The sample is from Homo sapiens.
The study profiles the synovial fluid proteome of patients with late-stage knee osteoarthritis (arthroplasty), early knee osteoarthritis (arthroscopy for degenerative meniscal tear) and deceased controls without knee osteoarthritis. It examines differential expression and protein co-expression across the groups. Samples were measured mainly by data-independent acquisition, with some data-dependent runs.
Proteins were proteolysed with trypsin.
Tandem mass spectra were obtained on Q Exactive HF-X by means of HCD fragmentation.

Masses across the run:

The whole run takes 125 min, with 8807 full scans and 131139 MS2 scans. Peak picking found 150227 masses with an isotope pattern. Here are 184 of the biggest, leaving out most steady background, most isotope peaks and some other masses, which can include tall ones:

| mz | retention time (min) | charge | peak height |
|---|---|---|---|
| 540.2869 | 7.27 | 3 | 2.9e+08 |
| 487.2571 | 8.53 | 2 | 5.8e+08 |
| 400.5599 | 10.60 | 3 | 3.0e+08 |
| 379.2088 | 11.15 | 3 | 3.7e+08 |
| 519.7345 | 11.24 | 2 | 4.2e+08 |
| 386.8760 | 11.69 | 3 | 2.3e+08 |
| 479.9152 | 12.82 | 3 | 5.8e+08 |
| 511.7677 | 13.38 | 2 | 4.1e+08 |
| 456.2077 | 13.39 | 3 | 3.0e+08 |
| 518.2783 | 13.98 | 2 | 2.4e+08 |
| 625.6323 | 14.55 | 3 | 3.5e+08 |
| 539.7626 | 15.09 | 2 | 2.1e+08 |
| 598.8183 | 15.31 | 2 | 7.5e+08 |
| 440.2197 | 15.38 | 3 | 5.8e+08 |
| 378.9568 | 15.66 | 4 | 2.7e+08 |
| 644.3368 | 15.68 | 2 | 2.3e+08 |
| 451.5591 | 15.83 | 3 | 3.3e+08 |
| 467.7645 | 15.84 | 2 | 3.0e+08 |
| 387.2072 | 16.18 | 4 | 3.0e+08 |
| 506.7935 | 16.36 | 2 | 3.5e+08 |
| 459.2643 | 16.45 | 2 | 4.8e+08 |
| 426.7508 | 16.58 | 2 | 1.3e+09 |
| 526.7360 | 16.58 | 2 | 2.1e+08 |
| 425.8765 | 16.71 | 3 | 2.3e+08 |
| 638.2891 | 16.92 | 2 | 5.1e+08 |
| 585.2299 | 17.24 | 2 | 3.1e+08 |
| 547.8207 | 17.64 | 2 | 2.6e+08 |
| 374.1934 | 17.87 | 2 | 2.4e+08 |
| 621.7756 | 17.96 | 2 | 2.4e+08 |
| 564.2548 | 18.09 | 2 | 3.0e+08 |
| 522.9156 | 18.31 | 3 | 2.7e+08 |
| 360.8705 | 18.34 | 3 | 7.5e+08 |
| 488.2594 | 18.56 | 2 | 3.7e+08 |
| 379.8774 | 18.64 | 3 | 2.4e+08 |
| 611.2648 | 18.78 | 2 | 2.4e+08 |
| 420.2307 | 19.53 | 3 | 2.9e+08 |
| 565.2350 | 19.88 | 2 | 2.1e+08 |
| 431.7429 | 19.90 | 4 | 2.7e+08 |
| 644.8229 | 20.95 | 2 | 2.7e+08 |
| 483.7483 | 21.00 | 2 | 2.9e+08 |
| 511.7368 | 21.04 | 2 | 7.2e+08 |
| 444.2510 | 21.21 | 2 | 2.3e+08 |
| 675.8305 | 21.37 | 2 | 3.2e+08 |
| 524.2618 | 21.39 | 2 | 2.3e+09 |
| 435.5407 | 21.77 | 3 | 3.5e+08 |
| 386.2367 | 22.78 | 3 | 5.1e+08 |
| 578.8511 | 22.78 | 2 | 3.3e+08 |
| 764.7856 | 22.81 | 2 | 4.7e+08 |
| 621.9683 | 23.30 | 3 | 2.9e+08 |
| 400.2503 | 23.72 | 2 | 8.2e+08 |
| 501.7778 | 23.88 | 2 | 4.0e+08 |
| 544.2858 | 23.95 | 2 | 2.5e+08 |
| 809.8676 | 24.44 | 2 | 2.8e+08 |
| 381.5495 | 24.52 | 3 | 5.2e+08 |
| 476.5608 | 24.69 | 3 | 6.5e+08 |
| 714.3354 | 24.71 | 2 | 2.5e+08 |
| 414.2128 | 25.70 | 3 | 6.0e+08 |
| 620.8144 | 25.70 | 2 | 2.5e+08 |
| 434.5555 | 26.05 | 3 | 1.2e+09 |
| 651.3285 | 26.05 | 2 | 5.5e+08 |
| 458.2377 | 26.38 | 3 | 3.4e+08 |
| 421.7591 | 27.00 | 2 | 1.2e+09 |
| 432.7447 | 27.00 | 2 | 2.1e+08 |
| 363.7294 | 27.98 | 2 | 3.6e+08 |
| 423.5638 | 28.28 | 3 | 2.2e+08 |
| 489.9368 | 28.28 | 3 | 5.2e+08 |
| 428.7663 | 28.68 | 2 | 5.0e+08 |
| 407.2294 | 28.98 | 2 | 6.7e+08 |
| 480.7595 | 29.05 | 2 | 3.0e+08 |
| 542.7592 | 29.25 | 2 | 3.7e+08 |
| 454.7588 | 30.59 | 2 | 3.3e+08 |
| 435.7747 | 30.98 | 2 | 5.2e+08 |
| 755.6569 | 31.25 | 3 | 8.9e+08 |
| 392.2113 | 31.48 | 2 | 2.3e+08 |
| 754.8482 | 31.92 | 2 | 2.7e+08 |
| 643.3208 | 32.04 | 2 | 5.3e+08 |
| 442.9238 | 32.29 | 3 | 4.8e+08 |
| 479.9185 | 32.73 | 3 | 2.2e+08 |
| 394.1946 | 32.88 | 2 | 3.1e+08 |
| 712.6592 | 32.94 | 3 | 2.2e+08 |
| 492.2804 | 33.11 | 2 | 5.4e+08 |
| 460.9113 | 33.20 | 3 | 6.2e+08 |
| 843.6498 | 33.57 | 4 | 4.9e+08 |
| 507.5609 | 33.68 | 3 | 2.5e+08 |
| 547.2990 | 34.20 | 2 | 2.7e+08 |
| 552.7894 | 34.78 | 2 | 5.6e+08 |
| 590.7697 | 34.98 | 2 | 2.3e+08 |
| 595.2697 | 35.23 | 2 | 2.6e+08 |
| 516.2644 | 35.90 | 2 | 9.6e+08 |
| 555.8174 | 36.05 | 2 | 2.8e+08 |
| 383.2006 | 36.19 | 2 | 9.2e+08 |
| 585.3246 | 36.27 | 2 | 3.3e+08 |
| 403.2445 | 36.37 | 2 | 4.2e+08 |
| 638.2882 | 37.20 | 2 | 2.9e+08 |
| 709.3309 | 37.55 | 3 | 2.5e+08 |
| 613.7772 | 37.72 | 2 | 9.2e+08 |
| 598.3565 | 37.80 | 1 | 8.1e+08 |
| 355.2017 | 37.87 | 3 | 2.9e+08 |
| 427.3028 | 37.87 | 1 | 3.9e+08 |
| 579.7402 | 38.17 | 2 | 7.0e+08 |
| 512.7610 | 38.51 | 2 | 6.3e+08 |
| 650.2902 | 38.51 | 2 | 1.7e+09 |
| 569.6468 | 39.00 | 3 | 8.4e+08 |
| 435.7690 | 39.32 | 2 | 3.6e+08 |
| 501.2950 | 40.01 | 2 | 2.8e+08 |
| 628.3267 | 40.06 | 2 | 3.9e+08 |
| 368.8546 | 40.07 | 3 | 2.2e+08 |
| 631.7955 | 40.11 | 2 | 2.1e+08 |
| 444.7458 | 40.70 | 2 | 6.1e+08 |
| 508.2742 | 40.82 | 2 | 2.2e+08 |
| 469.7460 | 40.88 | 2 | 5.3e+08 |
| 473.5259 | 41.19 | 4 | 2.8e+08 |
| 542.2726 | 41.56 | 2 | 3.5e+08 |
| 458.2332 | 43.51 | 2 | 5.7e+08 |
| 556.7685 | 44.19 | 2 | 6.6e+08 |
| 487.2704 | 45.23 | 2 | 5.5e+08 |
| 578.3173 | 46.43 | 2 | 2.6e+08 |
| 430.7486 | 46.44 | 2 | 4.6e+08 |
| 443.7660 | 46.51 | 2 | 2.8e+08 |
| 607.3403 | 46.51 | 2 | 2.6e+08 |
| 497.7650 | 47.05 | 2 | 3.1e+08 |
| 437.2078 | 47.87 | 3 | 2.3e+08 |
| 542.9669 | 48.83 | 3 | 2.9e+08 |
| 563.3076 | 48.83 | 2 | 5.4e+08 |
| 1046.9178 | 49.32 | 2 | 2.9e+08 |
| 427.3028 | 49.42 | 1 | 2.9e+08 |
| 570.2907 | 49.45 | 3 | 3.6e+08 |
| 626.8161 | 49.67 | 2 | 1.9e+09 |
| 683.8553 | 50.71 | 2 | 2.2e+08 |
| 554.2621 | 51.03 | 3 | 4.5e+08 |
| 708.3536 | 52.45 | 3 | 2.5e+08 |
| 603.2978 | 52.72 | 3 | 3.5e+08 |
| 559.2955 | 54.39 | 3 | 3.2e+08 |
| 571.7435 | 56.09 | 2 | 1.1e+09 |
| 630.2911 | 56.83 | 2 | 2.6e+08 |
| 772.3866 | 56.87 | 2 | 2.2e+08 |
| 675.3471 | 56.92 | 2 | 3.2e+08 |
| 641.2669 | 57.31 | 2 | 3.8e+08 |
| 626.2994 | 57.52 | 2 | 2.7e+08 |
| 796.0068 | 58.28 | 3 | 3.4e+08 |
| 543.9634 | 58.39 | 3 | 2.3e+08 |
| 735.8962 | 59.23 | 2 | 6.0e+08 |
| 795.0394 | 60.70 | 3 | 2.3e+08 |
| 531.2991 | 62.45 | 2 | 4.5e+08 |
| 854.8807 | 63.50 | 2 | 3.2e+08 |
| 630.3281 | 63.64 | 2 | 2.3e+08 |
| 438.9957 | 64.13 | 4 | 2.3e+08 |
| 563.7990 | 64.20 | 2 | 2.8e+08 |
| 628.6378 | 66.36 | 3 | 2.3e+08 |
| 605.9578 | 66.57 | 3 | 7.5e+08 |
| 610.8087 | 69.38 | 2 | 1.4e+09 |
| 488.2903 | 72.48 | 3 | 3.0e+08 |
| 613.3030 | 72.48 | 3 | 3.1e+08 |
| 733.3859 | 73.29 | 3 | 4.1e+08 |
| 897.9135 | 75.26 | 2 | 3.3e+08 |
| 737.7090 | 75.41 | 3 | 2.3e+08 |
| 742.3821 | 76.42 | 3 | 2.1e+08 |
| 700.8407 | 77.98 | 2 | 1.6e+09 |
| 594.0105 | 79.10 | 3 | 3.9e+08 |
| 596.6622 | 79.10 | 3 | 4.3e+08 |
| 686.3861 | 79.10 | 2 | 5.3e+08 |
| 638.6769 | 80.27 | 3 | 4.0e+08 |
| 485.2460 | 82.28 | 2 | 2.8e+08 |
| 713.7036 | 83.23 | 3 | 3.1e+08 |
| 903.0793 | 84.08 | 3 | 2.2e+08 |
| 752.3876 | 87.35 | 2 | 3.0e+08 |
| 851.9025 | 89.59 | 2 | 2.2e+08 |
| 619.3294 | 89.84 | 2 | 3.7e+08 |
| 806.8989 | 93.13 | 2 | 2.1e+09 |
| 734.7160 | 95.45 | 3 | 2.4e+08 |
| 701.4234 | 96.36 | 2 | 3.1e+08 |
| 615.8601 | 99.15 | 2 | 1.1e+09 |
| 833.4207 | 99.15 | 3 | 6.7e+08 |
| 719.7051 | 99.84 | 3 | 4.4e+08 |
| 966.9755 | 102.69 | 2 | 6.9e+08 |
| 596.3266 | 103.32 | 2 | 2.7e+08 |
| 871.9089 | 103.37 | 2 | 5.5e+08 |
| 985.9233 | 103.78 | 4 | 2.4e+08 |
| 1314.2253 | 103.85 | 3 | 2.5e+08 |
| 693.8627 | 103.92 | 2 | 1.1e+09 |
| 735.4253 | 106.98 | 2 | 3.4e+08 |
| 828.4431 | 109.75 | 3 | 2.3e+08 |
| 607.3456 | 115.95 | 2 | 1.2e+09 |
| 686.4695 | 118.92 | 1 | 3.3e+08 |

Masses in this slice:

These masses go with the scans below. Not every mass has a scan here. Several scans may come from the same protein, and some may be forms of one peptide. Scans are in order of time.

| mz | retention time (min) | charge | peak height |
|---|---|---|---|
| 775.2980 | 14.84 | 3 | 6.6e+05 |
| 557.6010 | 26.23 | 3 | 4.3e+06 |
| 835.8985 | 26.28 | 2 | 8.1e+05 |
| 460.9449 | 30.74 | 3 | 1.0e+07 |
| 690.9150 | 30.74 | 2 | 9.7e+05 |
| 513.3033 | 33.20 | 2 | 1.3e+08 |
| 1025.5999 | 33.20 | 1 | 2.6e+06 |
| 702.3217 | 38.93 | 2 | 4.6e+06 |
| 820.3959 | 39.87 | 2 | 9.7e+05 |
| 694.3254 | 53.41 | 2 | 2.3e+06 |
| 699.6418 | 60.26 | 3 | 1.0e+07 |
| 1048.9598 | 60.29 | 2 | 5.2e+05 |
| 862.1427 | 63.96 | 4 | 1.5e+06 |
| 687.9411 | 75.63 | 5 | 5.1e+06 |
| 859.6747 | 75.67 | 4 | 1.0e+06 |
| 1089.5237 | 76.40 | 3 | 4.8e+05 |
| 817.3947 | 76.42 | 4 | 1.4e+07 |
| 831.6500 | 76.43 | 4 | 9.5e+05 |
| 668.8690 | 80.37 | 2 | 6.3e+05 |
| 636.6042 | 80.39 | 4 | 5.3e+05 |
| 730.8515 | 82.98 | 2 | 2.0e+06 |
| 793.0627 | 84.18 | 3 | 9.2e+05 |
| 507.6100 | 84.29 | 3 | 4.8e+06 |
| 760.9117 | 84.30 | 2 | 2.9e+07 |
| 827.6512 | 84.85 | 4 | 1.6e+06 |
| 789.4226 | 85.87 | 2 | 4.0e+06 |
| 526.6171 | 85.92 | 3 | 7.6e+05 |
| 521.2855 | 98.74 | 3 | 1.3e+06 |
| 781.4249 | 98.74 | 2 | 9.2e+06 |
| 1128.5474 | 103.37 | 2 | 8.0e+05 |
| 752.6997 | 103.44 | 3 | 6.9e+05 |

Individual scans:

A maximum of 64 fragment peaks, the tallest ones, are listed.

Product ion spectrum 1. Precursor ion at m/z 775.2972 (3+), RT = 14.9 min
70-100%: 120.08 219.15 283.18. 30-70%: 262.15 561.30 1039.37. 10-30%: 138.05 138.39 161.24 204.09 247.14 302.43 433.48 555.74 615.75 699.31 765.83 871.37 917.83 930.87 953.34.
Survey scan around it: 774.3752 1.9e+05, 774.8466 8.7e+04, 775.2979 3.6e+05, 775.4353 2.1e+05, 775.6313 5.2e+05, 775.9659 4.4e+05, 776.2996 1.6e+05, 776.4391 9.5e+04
Call: FVGDAC[Carbamidomethyl]DSDQDQDGDGHQDSR
Certainty: 0.90
Fragment annotation: 219.15 = a2+, 120.08 = imm F, 262.15 = y2+, 1039.37 = y19++, 871.37 = y8+, 953.34 = y17++, 699.31 = y6+, 247.14 = b2+, 917.83 = y16++

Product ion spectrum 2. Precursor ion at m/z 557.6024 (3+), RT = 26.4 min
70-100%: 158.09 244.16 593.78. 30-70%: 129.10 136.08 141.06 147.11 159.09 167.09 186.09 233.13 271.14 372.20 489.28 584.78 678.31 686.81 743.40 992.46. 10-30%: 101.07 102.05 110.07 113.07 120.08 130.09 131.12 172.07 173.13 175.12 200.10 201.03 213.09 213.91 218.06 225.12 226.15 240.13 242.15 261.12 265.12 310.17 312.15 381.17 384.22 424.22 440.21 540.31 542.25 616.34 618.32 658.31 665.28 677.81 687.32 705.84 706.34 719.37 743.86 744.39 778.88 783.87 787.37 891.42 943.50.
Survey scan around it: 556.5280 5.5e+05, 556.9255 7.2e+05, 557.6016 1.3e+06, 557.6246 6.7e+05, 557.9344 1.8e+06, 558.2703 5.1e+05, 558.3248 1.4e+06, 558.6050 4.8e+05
Call: NALWH[Carbamidomethyl]TGDTESQVR
Certainty: 0.90
Fragment annotation: 158.09 = a2+, 593.78 = y10++, 489.28 = y4+, 992.46 = y9+, 678.31 = y11-NH3++, 186.09 = b2+, 584.78 = y10-H2O++, 686.81 = y11++, 159.09 = imm W, 175.12 = y1+, 101.07 = imm Q, 778.88 = y13++, 891.42 = y8+, 618.32 = y5+, 719.37 = y6+, 677.81 = y11-H2O++, 110.07 = imm H, 102.05 = imm E

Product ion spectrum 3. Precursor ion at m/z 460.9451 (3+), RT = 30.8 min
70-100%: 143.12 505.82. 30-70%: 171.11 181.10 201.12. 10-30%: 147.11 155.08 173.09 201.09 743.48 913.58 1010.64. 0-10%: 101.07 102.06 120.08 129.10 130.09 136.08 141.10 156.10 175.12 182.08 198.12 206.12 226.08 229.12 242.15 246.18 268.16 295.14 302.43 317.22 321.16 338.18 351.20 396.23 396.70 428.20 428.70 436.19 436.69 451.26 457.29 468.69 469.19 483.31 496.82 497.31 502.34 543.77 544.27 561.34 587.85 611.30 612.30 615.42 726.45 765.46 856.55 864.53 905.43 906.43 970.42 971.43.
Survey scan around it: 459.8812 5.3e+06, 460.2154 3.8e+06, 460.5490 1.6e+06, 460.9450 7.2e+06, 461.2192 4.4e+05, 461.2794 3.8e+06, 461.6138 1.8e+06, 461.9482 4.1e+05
Call: AVAEPGIQLK[Carbamidomethyl]AVK
Certainty: 0.90
Fragment annotation: 505.82 = y9++, 143.12 = a2+, 171.11 = b2+, 155.08 = internal PG, 173.09 = internal AE-CO, 1010.64 = y9+, 743.48 = y6+, 201.09 = internal AE, 147.11 = y1+, 913.58 = y8+, 615.42 = y5+, 129.10 = y1-H2O+, 242.15 = b3+, 561.34 = y10-H2O++, 502.34 = y4+, 130.09 = y1-NH3+, 457.29 = y8++, 726.45 = y6-NH3+, 268.16 = internal PGI, 102.06 = imm E, 317.22 = y3+, 246.18 = y2+, 497.31 = y9-NH3++, 856.55 = y7+, 396.23 = internal PGIQ, 101.07 = imm Q

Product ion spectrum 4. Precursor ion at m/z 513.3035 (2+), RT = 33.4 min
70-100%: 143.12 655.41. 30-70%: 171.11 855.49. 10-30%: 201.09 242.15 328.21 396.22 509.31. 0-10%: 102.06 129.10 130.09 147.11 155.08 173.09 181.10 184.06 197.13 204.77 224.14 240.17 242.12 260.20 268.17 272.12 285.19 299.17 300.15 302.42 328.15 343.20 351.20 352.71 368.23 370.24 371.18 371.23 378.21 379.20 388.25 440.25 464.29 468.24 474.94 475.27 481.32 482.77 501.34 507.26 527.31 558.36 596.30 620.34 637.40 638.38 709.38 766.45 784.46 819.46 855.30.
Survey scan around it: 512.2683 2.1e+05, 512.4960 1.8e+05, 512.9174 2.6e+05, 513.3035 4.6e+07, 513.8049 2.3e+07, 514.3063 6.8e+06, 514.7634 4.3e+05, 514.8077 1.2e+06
Relative to scan 3, the neutral mass is about 355.22 Da lighter. Recurring here: that scan's b2+, b3+ and y1+. Moved by the same mass: that scan's y5+ to 260.20 (y2+ here), y6+ to 388.25 (y3+ here), y7+ to 501.34 (y4+ here), y8+ to 558.36 (y5+ here), y9+ to 655.41 (y6+ here).
Call: AVAEPGIQLK
Certainty: 0.99
Fragment annotation: 655.41 = y6+, 143.12 = a2+, 171.11 = b2+, 855.49 = y8+, 328.21 = y6++, 242.15 = b3+, 396.22 = internal PGIQ, 201.09 = internal AE, 509.31 = internal PGIQL, 173.09 = internal AE-CO, 388.25 = y3+, 766.45 = y7-H2O+, 784.46 = y7+, 268.17 = internal PGI, 558.36 = y5+, 370.24 = y3-H2O+, 155.08 = internal PG, 147.11 = y1+, 300.15 = internal VAE, 102.06 = imm E, 501.34 = y4+, 299.17 = internal GIQ, 507.26 = b6-H2O+, 260.20 = y2+, 468.24 = b5+, 130.09 = y1-NH3+, 440.25 = a5+, 224.14 = b3-H2O+, 129.10 = y1-H2O+, 620.34 = b7-H2O+

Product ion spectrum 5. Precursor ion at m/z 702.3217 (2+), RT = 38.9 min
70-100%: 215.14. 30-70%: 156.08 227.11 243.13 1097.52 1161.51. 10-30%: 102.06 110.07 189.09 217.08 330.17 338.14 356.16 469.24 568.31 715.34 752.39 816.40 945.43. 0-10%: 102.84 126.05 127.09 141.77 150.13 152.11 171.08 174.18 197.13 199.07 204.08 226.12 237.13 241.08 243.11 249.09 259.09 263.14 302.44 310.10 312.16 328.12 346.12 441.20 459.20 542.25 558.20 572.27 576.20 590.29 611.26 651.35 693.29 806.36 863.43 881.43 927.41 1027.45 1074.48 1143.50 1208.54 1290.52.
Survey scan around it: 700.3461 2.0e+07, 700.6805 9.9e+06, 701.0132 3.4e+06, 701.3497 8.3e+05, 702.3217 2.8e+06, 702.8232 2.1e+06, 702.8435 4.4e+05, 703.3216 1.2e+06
Call: LESEETM[Oxidation]VLEAH
Certainty: 0.99
Fragment annotation: 215.14 = a2+, 243.13 = b2+, 156.08 = y1+, 1161.51 = y10+, 1097.52 = y10-CH4SO+, 227.11 = y2+, 469.24 = y4+, 816.40 = y7+, 217.08 = internal ES, 356.16 = y3+, 945.43 = y8+, 568.31 = y5+, 715.34 = y6+, 110.07 = imm H, 752.39 = y7-CH4SO+, 330.17 = b3+, 102.06 = imm E, 189.09 = internal ES-CO, 338.14 = y3-H2O+, 881.43 = y8-CH4SO+, 1074.48 = y9+, 1143.50 = y10-H2O+, 328.12 = internal ESE-H2O, 651.35 = y6-CH4SO+, 199.07 = internal ES-H2O, 346.12 = internal ESE, 249.09 = internal TM[Oxidation], 441.20 = b4-H2O+, 259.09 = internal EE, 241.08 = internal EE-H2O, 312.16 = b3-H2O+

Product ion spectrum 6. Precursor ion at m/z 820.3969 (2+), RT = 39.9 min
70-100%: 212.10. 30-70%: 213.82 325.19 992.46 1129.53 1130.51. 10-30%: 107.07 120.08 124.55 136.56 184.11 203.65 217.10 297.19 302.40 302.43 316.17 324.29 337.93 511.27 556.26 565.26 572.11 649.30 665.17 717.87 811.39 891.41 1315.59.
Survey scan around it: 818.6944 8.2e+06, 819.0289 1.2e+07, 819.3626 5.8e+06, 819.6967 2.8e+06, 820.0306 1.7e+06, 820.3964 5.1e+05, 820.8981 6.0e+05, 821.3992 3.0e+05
Call: [Delta:H(2)C(2)]-NALWHTGDTESQVR
Certainty: 0.40
Fragment annotation: 212.10 = b2+, 1129.53 = y10+, 325.19 = b3+, 992.46 = y9+, 1315.59 = y11+, 297.19 = a3+, 891.41 = y8+, 556.26 = y10-H2O++, 811.39 = prec-H2O++, 511.27 = b4+, 649.30 = y11-H2O++, 184.11 = a2+, 565.26 = y10++

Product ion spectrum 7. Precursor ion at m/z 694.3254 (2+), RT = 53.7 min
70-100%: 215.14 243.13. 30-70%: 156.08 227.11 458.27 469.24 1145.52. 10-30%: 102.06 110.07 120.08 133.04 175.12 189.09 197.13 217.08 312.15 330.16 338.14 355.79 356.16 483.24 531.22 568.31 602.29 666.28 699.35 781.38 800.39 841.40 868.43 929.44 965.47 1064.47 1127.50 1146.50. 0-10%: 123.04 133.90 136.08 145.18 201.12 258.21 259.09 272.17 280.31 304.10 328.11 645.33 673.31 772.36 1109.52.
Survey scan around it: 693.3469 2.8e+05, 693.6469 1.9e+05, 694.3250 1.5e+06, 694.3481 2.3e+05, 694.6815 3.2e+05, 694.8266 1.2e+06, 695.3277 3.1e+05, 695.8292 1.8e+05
Against scan 5, the neutral mass is about 15.99 Da lighter. Shared peaks include scan 5's b2+, b3+, y1+, y2+, y3+, y4+ and y5+. Moved by the same mass: that scan's y6+ to 699.35, y7+ to 800.39, y8+ to 929.44, y10+ to 1145.52.
Call: LESEETMVLEAH
Certainty: 0.99
Fragment annotation: 215.14 = a2+, 243.13 = b2+, 469.24 = y4+, 156.08 = y1+, 1145.52 = y10+, 227.11 = y2+, 800.39 = y7+, 568.31 = y5+, 217.08 = internal ES, 356.16 = y3+, 699.35 = y6+, 929.44 = y8+, 110.07 = imm H, 102.06 = imm E, 1127.50 = y10-H2O+, 338.14 = y3-H2O+, 189.09 = internal ES-CO, 330.16 = b3+, 312.15 = b3-H2O+, 259.09 = internal EE

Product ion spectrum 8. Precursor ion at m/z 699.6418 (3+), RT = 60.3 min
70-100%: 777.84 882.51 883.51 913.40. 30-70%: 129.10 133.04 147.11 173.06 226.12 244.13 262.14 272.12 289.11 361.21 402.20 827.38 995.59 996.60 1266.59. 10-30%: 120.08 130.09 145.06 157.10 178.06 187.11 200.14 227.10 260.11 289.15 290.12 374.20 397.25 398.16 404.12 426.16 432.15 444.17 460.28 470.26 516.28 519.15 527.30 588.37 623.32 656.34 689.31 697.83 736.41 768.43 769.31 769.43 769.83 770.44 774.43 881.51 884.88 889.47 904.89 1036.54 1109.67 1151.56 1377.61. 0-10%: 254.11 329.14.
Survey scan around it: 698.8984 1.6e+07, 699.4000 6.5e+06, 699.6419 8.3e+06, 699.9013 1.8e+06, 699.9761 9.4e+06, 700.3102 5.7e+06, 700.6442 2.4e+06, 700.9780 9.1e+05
Call: DGVGDVC[Carbamidomethyl]QDDFDADKVVDK
Certainty: 0.99
Fragment annotation: 913.40 = y16++, 777.84 = y13++, 272.12 = b3+, 262.14 = y2+, 244.13 = a3+, 173.06 = b2+, 147.11 = y1+, 361.21 = y3+, 827.38 = y14++, 129.10 = y1-H2O+, 133.04 = imm C(cam), 1266.59 = y11+, 460.28 = y4+, 889.47 = y8+, 1036.54 = y9+, 689.31 = y12-NH3++, 1151.56 = y10+, 130.09 = y1-NH3+, 588.37 = y5+, 774.43 = y7+, 145.06 = a2+, 884.88 = y15++, 120.08 = imm F, 260.11 = internal VC[Carbamidomethyl], 519.15 = internal C[Carbamidomethyl]QDD, 1377.61 = y12-NH3+, 697.83 = y12++, 432.15 = internal GDVC[Carbamidomethyl], 404.12 = internal C[Carbamidomethyl]QD, 157.10 = internal GV, 426.16 = b5-H2O+, 444.17 = b5+, 904.89 = y16-NH3++, 254.11 = b3-H2O+, 329.14 = b4+

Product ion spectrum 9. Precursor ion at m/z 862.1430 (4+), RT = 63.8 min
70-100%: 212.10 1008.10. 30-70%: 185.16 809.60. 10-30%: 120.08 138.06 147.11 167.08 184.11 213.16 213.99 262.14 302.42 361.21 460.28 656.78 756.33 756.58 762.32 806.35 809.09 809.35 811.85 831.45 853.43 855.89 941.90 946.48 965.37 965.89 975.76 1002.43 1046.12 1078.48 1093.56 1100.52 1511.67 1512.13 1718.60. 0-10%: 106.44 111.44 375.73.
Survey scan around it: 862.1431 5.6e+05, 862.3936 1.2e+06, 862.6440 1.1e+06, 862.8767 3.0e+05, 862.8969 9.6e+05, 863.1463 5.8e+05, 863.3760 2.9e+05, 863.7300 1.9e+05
Call: LVPNPGQEDADRDGVGDVC[Carbamidomethyl]QDDFDADK[Carbamidomethyl]VVDK
Certainty: 0.35
Fragment annotation: 1008.10 = y27+++, 212.10 = internal PN, 185.16 = a2+, 213.16 = b2+, 262.14 = y2+, 1078.48 = y29+++, 184.11 = internal PN-CO, 831.45 = y7+, 806.35 = y13++, 1046.12 = y28+++, 946.48 = y8+, 120.08 = imm F, 1093.56 = y9+, 855.89 = y14++, 147.11 = y1+, 460.28 = y4+, 361.21 = y3+, 1511.67 = y27++, 975.76 = y26+++, 941.90 = y16++

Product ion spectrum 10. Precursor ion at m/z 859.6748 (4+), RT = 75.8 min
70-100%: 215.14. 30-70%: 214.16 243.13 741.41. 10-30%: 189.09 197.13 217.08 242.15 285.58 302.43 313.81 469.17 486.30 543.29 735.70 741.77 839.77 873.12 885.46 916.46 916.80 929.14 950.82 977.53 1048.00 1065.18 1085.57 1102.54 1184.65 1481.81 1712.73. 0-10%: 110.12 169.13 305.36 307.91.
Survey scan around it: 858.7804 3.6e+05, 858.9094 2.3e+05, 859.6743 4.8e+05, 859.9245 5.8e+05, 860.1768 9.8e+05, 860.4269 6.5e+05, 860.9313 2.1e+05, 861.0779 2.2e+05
Call: LESEETMVLEAHDAQGDVPVTVTVHDFPGK[Carbamidomethyl]K
Certainty: 0.35
Fragment annotation: 215.14 = a2+, 243.13 = b2+, 741.41 = y13++, 885.46 = y7+, 1065.18 = y29+++, 1481.81 = y13+, 839.77 = y23+++, 1184.65 = y10+, 1085.57 = y9+, 486.30 = y4+, 916.46 = y25+++, 217.08 = internal ES, 1102.54 = y20++, 543.29 = y9++, 189.09 = internal ES-CO

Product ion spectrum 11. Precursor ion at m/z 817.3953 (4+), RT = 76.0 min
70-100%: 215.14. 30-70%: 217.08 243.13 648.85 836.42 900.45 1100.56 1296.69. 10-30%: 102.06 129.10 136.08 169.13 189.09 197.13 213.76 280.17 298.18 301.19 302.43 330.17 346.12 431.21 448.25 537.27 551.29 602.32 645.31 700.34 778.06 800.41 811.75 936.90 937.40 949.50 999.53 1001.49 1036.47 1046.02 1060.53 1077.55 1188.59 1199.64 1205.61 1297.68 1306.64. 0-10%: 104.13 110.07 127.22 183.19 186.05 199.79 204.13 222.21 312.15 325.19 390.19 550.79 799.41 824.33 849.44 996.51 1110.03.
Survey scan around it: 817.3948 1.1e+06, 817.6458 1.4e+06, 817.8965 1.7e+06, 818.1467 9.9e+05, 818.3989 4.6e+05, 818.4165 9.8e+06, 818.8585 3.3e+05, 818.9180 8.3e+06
Call: LESEETM[Oxidation]VLEAHDAQGDVPVTVTVHDFPGK
Certainty: 0.90
Fragment annotation: 215.14 = a2+, 243.13 = b2+, 648.85 = y12++, 1296.69 = y12+, 217.08 = internal ES, 1100.56 = y10+, 900.45 = y8+, 301.19 = y3+, 700.34 = y6+, 999.53 = y9+, 330.17 = b3+, 197.13 = internal VP, 346.12 = internal ESE, 298.18 = internal PVT, 169.13 = internal VP-CO, 280.17 = internal PVT-H2O, 129.10 = y1-H2O+, 448.25 = y4+, 1001.49 = y19-NH3++, 102.06 = imm E, 1199.64 = y11+, 778.06 = y22+++, 189.09 = internal ES-CO, 799.41 = y7+, 550.79 = y10++, 1110.03 = y21++, 204.13 = y2+, 312.15 = b3-H2O+, 110.07 = imm H

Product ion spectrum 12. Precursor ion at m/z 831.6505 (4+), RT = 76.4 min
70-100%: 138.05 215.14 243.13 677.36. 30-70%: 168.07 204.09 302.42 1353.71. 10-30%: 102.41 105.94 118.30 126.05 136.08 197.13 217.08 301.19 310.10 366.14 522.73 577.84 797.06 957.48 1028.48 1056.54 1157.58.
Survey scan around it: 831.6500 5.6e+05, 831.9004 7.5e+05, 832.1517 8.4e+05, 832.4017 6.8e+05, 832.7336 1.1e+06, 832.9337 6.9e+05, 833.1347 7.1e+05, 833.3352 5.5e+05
Call: LESEETM[Oxidation]VLEAHDAQGDVPVTVTVH[Carbamidomethyl]DFPGK
Certainty: 0.35
Fragment annotation: 215.14 = a2+, 243.13 = b2+, 677.36 = y12++, 1353.71 = y12+, 301.19 = y3+, 1056.54 = y9+, 957.48 = y8+, 1157.58 = y10+, 197.13 = internal VP, 797.06 = y22+++, 217.08 = internal ES

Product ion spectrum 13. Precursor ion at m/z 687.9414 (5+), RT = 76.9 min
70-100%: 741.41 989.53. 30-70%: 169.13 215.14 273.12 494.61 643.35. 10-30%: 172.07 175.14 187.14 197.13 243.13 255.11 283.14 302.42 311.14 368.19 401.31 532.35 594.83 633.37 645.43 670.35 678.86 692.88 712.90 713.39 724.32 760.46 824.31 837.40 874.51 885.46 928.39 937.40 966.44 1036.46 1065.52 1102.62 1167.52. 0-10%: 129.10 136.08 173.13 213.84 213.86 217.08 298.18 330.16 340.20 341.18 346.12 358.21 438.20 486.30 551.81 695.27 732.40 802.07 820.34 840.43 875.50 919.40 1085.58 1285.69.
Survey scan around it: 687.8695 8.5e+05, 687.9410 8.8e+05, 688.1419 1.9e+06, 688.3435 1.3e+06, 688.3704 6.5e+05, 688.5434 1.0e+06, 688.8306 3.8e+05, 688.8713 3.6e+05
Call: LESEETMVLEAHDAQGDVPVTVTVHDFPGK[Carbamidomethyl]K
Certainty: 0.35
Fragment annotation: 741.41 = y13++, 494.61 = y13+++, 643.35 = y11++, 215.14 = a2+, 692.88 = y12++, 243.13 = b2+, 885.46 = y7+, 633.37 = y5+, 928.39 = b17++, 1085.58 = y9+, 330.16 = b3+, 486.30 = y4+, 919.40 = b8+, 340.20 = internal PGK[Carbamidomethyl], 732.40 = y13-H2O++, 802.07 = y22+++, 820.34 = b7+, 298.18 = internal PVT, 1285.69 = y11+, 129.10 = y1-H2O+

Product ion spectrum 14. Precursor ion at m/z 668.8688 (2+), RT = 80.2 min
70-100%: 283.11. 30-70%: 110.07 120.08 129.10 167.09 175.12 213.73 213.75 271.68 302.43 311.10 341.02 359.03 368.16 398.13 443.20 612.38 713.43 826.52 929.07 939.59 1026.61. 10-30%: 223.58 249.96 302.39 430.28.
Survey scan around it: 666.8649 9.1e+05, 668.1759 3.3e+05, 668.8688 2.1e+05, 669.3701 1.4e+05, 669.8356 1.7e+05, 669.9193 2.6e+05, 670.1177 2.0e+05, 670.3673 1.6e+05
Call: M[Oxidation]YSIITPNILR
Certainty: 0.99
Fragment annotation: 283.11 = a2+, 939.59 = y8+, 175.12 = y1+, 612.38 = y5+, 713.43 = y6+, 826.52 = y7+, 398.13 = b3+, 311.10 = b2+

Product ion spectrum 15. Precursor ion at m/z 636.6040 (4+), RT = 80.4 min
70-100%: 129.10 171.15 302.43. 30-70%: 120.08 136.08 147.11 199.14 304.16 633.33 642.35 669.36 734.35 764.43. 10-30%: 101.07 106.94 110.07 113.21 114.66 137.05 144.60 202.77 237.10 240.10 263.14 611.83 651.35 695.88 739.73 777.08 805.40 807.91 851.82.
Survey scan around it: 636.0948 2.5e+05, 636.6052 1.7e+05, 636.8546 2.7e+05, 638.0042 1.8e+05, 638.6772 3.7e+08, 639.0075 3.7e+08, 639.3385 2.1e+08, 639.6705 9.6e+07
Call: not identified

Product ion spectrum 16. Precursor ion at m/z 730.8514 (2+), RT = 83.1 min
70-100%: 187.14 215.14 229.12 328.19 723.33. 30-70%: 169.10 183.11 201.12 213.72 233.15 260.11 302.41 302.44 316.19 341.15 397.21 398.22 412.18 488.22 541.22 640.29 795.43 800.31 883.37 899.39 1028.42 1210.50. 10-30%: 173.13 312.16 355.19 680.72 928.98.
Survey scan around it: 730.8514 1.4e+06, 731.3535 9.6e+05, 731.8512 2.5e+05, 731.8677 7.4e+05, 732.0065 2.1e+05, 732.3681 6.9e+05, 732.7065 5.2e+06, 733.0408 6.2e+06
Call: IDVC[Carbamidomethyl]PENAEVTLT
Certainty: 0.99
Fragment annotation: 328.19 = b3+, 215.14 = y2-H2O+, 229.12 = b2+, 488.22 = b4+, 541.22 = internal PENAE, 640.29 = internal PENAEV, 899.39 = b8+, 233.15 = y2+, 201.12 = a2+, 341.15 = internal PEN, 316.19 = y3-H2O+

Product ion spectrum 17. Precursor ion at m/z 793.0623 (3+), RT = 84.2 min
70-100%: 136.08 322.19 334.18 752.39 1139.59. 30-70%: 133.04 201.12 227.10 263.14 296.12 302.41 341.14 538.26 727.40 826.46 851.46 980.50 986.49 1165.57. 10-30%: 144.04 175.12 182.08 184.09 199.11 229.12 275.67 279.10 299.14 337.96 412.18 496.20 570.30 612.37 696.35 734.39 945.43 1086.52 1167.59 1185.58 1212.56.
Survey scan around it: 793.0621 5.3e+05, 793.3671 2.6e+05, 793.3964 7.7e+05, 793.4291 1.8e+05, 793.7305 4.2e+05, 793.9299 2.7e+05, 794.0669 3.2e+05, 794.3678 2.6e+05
Call: VVDK[Carbamidomethyl]IDVC[Carbamidomethyl]PENAEVTLTDFR
Certainty: 0.55
Could also be: [Carbamidomethyl]-VVDKIDVC[Carbamidomethyl]PENAEVTLTDFR (0.15)
These differ only in where the modification sits.
Fragment annotation under the best match: 752.39 = y6+, 322.19 = y2+, 851.46 = y7+, 980.50 = y8+, 986.49 = b8+, 727.40 = b6+, 341.14 = internal PEN, 538.26 = y4+, 826.46 = b7+, 133.04 = imm C(cam), 1165.57 = y10+, 412.18 = internal PENA, 612.37 = b5+, 175.12 = y1+, 696.35 = y12++, 734.39 = y6-H2O+

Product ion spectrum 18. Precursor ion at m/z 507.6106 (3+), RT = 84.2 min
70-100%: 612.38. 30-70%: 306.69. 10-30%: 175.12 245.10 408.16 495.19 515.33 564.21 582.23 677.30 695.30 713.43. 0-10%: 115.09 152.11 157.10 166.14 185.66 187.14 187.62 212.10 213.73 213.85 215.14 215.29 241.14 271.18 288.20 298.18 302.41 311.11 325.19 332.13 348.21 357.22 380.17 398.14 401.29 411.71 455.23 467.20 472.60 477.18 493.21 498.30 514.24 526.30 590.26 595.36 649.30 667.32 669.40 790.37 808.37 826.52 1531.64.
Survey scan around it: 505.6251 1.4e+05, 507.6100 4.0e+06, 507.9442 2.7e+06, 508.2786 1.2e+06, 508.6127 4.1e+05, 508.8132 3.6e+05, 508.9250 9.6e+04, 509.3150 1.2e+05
Compared with scan 14, this peptide measures about 184.09 Da heavier. Recurring here: scan 14's y1+, y5+, y6+ and y7+. Shifted by that mass: scan 14's b2+ to 495.19 (b4+ here), b3+ to 582.23 (b5+ here).
Call: SPM[Oxidation]YSIITPNILR
Certainty: 0.90
Could also be: SP[Oxidation]MYSIITPNILR (0.05)
These differ only in where the modification sits.
Fragment annotation under the best match: 612.38 = y5+, 306.69 = y5++, 515.33 = y4+, 713.43 = y6+, 677.30 = b6-H2O+, 564.21 = b5-H2O+, 495.19 = b4+, 245.10 = internal PM[Oxidation], 695.30 = b6+, 175.12 = y1+, 408.16 = internal PM[Oxidation]Y, 582.23 = b5+, 212.10 = internal PN, 401.29 = y3+, 325.19 = internal PNI, 288.20 = y2+, 357.22 = y6++, 298.18 = y5-NH3++, 667.32 = a6+, 477.18 = b4-H2O+, 332.13 = b3+, 215.14 = internal IT, 498.30 = y4-NH3+, 790.37 = b7-H2O+, 467.20 = a4+, 595.36 = y5-NH3+, 826.52 = y7+, 157.10 = a2+, 187.14 = internal IT-CO, 398.14 = internal M[Oxidation]YS, 271.18 = y2-NH3+, 311.11 = internal M[Oxidation]Y, 348.21 = y6-H2O++

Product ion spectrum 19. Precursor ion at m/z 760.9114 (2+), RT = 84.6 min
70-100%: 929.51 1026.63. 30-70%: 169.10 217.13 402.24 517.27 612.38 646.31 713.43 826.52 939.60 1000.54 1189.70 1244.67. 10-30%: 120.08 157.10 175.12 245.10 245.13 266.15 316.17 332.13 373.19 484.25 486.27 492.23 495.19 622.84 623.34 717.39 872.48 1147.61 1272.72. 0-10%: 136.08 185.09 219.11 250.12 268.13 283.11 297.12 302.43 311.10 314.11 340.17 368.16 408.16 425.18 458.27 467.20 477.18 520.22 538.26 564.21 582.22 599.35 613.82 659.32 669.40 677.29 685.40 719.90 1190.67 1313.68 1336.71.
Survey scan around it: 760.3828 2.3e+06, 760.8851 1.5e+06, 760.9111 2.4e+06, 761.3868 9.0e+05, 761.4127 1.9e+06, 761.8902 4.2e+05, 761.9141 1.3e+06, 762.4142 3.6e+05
Same neutral mass as scan 18, in a different charge state and at about the same time. The peaks in common include that scan's b3+, b4+, b5+, y1+, y5+, y6+ and y7+.
Call: SPM[Oxidation]YSIITPNILR
Certainty: 0.99
Fragment annotation: 1026.63 = y9+, 826.52 = y7+, 1189.70 = y10+, 713.43 = y6+, 939.60 = y8+, 612.38 = y5+, 495.19 = b4+, 175.12 = y1+, 1272.72 = y11-CH4SO+, 332.13 = b3+, 157.10 = a2+, 717.39 = y12++, 467.20 = a4+, 564.21 = b5-H2O+, 185.09 = b2+, 408.16 = internal PM[Oxidation]Y, 314.11 = b3-H2O+, 582.22 = b5+, 268.13 = b3-CH4SO+, 677.29 = b6-H2O+, 477.18 = b4-H2O+, 136.08 = imm Y, 685.40 = y12-CH4SO++

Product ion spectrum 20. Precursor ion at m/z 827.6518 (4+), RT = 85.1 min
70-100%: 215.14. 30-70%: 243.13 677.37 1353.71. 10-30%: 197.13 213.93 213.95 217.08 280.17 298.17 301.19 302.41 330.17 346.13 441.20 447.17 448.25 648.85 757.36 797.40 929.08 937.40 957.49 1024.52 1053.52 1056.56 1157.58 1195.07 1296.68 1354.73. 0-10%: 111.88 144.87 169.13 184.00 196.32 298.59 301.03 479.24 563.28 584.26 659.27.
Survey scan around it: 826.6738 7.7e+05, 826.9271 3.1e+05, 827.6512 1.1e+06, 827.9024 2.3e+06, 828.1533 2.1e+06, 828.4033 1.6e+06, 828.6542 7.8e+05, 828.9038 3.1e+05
Call: LESEETMVLEAHDAQGDVPVTVTVH[Carbamidomethyl]DFPGK
Certainty: 0.40
Fragment annotation: 215.14 = a2+, 243.13 = b2+, 677.37 = y12++, 1353.71 = y12+, 301.19 = y3+, 757.36 = y6+, 1157.58 = y10+, 217.08 = internal ES, 197.13 = internal VP, 957.49 = y8+, 1056.56 = y9+, 280.17 = internal PVT-H2O, 330.17 = b3+, 448.25 = y4+, 346.13 = internal ESE, 298.17 = internal PVT, 1195.07 = y22++, 447.17 = internal SEET, 441.20 = b4-H2O+, 169.13 = internal VP-CO, 479.24 = y8++, 563.28 = y5+

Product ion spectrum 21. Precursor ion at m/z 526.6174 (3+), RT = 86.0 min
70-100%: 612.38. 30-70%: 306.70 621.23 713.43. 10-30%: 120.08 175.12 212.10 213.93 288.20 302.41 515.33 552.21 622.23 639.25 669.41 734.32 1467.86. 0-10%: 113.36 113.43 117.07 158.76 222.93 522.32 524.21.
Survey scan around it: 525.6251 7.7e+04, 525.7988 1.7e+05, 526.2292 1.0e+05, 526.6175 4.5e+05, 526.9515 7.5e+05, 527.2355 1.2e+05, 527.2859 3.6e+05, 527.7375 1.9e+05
Compared with scan 18, the neutral mass is about 57.02 Da heavier. The peaks in common include that scan's y1+, y2+, y4+, y5+, y5++ and y6+. Moved by the same mass: that scan's b4+ to 552.21 (b5+ here), b5+ to 639.25 (b6+ here).
Call: GSPM[Oxidation]YSIITPNILR
Certainty: 0.90
Could also be: GSP[Oxidation]MYSIITPNILR (0.05)
These differ only in where the modification sits.
Fragment annotation under the best match: 612.38 = y5+, 713.43 = y6+, 306.70 = y5++, 621.23 = b6-H2O+, 734.32 = b7-H2O+, 175.12 = y1+, 639.25 = b6+, 552.21 = b5+, 515.33 = y4+, 212.10 = internal PN, 288.20 = y2+, 524.21 = a5+, 117.07 = a2+

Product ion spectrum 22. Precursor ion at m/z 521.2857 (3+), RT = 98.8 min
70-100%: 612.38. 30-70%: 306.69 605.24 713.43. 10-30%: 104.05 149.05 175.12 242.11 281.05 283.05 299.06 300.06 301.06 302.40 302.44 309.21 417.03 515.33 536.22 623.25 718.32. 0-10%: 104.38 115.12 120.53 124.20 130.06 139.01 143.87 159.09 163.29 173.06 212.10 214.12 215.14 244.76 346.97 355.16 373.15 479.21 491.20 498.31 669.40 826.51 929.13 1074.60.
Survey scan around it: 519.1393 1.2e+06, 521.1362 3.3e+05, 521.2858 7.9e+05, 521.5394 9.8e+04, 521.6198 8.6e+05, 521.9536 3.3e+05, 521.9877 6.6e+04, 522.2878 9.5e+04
Relative to scan 21, this peptide measures about 16.00 Da lighter. Shared peaks include scan 21's y1+, y4+, y5+, y5++ and y6+. Shifted by that mass: scan 21's b5+ to 536.22, b6+ to 623.25.
Call: GSPMYSIITPNILR
Certainty: 0.99
Fragment annotation: 612.38 = y5+, 605.24 = b6-H2O+, 713.43 = y6+, 306.69 = y5++, 536.22 = b5+, 718.32 = b7-H2O+, 515.33 = y4+, 623.25 = b6+, 175.12 = y1+, 242.11 = b3+, 104.05 = imm M, 826.51 = y7+, 214.12 = a3+, 212.10 = internal PN, 498.31 = y4-NH3+, 373.15 = b4+

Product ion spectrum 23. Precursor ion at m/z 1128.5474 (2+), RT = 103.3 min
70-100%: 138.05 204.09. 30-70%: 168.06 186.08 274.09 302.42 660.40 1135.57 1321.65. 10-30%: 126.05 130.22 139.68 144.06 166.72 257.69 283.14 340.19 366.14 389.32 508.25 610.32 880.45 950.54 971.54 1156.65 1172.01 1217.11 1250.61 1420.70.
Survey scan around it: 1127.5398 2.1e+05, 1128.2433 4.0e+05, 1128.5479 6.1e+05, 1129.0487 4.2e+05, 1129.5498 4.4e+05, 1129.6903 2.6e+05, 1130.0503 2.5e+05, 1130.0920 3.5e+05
Call: FYEGPELVADSNVVLDTTMR
Certainty: 0.90
Fragment annotation: 1321.65 = y12+, 1135.57 = y10+, 1420.70 = y13+, 880.45 = y16++, 508.25 = y4+, 340.19 = internal PEL, 1250.61 = y11+, 283.14 = a2+

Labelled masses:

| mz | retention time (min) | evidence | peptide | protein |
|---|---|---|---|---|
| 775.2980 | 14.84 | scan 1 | FVGDAC[Carbamidomethyl]DSDQDQDGDGHQDSR | COMP |
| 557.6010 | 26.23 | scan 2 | NALWH[Carbamidomethyl]TGDTESQVR | COMP |
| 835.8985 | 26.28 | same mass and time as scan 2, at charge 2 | NALWH[Carbamidomethyl]TGDTESQVR | COMP |
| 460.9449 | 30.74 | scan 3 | AVAEPGIQLK[Carbamidomethyl]AVK | COMP (or a close relative) |
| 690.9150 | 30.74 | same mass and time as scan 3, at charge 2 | AVAEPGIQLK[Carbamidomethyl]AVK | COMP (or a close relative) |
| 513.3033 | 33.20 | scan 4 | AVAEPGIQLK | COMP (or a close relative) |
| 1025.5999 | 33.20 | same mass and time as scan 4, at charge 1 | AVAEPGIQLK | COMP (or a close relative) |
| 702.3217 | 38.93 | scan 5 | LESEETM[Oxidation]VLEAH | C3 |
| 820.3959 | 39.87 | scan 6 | [Delta:H(2)C(2)]-NALWHTGDTESQVR (only a guess) | COMP, if the peptide is right |
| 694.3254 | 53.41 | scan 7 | LESEETMVLEAH | C3 |
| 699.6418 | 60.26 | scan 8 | DGVGDVC[Carbamidomethyl]QDDFDADKVVDK | COMP |
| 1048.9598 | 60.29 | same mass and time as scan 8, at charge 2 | DGVGDVC[Carbamidomethyl]QDDFDADKVVDK | COMP |
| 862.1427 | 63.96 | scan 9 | LVPNPGQEDADRDGVGDVC[Carbamidomethyl]QDDFDADK[Carbamidomethyl]VVDK (only a guess) | COMP, if the peptide is right |
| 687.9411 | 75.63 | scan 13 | LESEETMVLEAHDAQGDVPVTVTVHDFPGK[Carbamidomethyl]K (only a guess) | C3, if the peptide is right |
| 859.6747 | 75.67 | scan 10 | LESEETMVLEAHDAQGDVPVTVTVHDFPGK[Carbamidomethyl]K (only a guess) | C3, if the peptide is right |
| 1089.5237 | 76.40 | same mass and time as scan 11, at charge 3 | LESEETM[Oxidation]VLEAHDAQGDVPVTVTVHDFPGK | C3 |
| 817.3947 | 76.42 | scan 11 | LESEETM[Oxidation]VLEAHDAQGDVPVTVTVHDFPGK | C3 |
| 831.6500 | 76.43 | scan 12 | LESEETM[Oxidation]VLEAHDAQGDVPVTVTVH[Carbamidomethyl]DFPGK (only a guess) | C3, if the peptide is right |
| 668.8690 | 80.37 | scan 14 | M[Oxidation]YSIITPNILR | C3 |
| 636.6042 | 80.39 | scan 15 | unknown | - |
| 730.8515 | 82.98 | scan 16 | IDVC[Carbamidomethyl]PENAEVTLT | COMP (or a close relative) |
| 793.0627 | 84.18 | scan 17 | VVDK[Carbamidomethyl]IDVC[Carbamidomethyl]PENAEVTLTDFR (uncertain) | COMP, if the peptide is right |
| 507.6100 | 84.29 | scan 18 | SPM[Oxidation]YSIITPNILR (site uncertain) | C3 |
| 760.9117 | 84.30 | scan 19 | SPM[Oxidation]YSIITPNILR | C3 |
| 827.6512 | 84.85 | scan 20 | LESEETMVLEAHDAQGDVPVTVTVH[Carbamidomethyl]DFPGK (only a guess) | C3, if the peptide is right |
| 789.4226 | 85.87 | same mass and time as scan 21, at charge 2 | GSPM[Oxidation]YSIITPNILR (site uncertain) | C3 |
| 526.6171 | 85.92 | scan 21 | GSPM[Oxidation]YSIITPNILR (site uncertain) | C3 |
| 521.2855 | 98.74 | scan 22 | GSPMYSIITPNILR | C3 |
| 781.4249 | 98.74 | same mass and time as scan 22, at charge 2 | GSPMYSIITPNILR | C3 |
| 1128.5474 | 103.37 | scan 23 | FYEGPELVADSNVVLDTTMR | COMP |
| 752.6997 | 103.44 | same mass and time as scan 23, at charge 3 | FYEGPELVADSNVVLDTTMR | COMP |

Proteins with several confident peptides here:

- Scans 1, 2, 3, 4, 8, 16 and 23: 7 peptides of Cartilage oligomeric matrix protein (COMP, P49747). These scans cover residues 425-445, 498-529, 629-641, 652-665 and 699-718 of its 757 residues. 3 of the peptides could also come from a close relative. Scans 6, 9 and 17 may belong here too.
- Scans 5, 7, 11, 14, 18, 19, 21 and 22: 5 peptides of Complement C3 (C3, P01024). These scans cover residues 22-65 of its 1663 residues. Scans 10, 12, 13 and 20 may belong here too.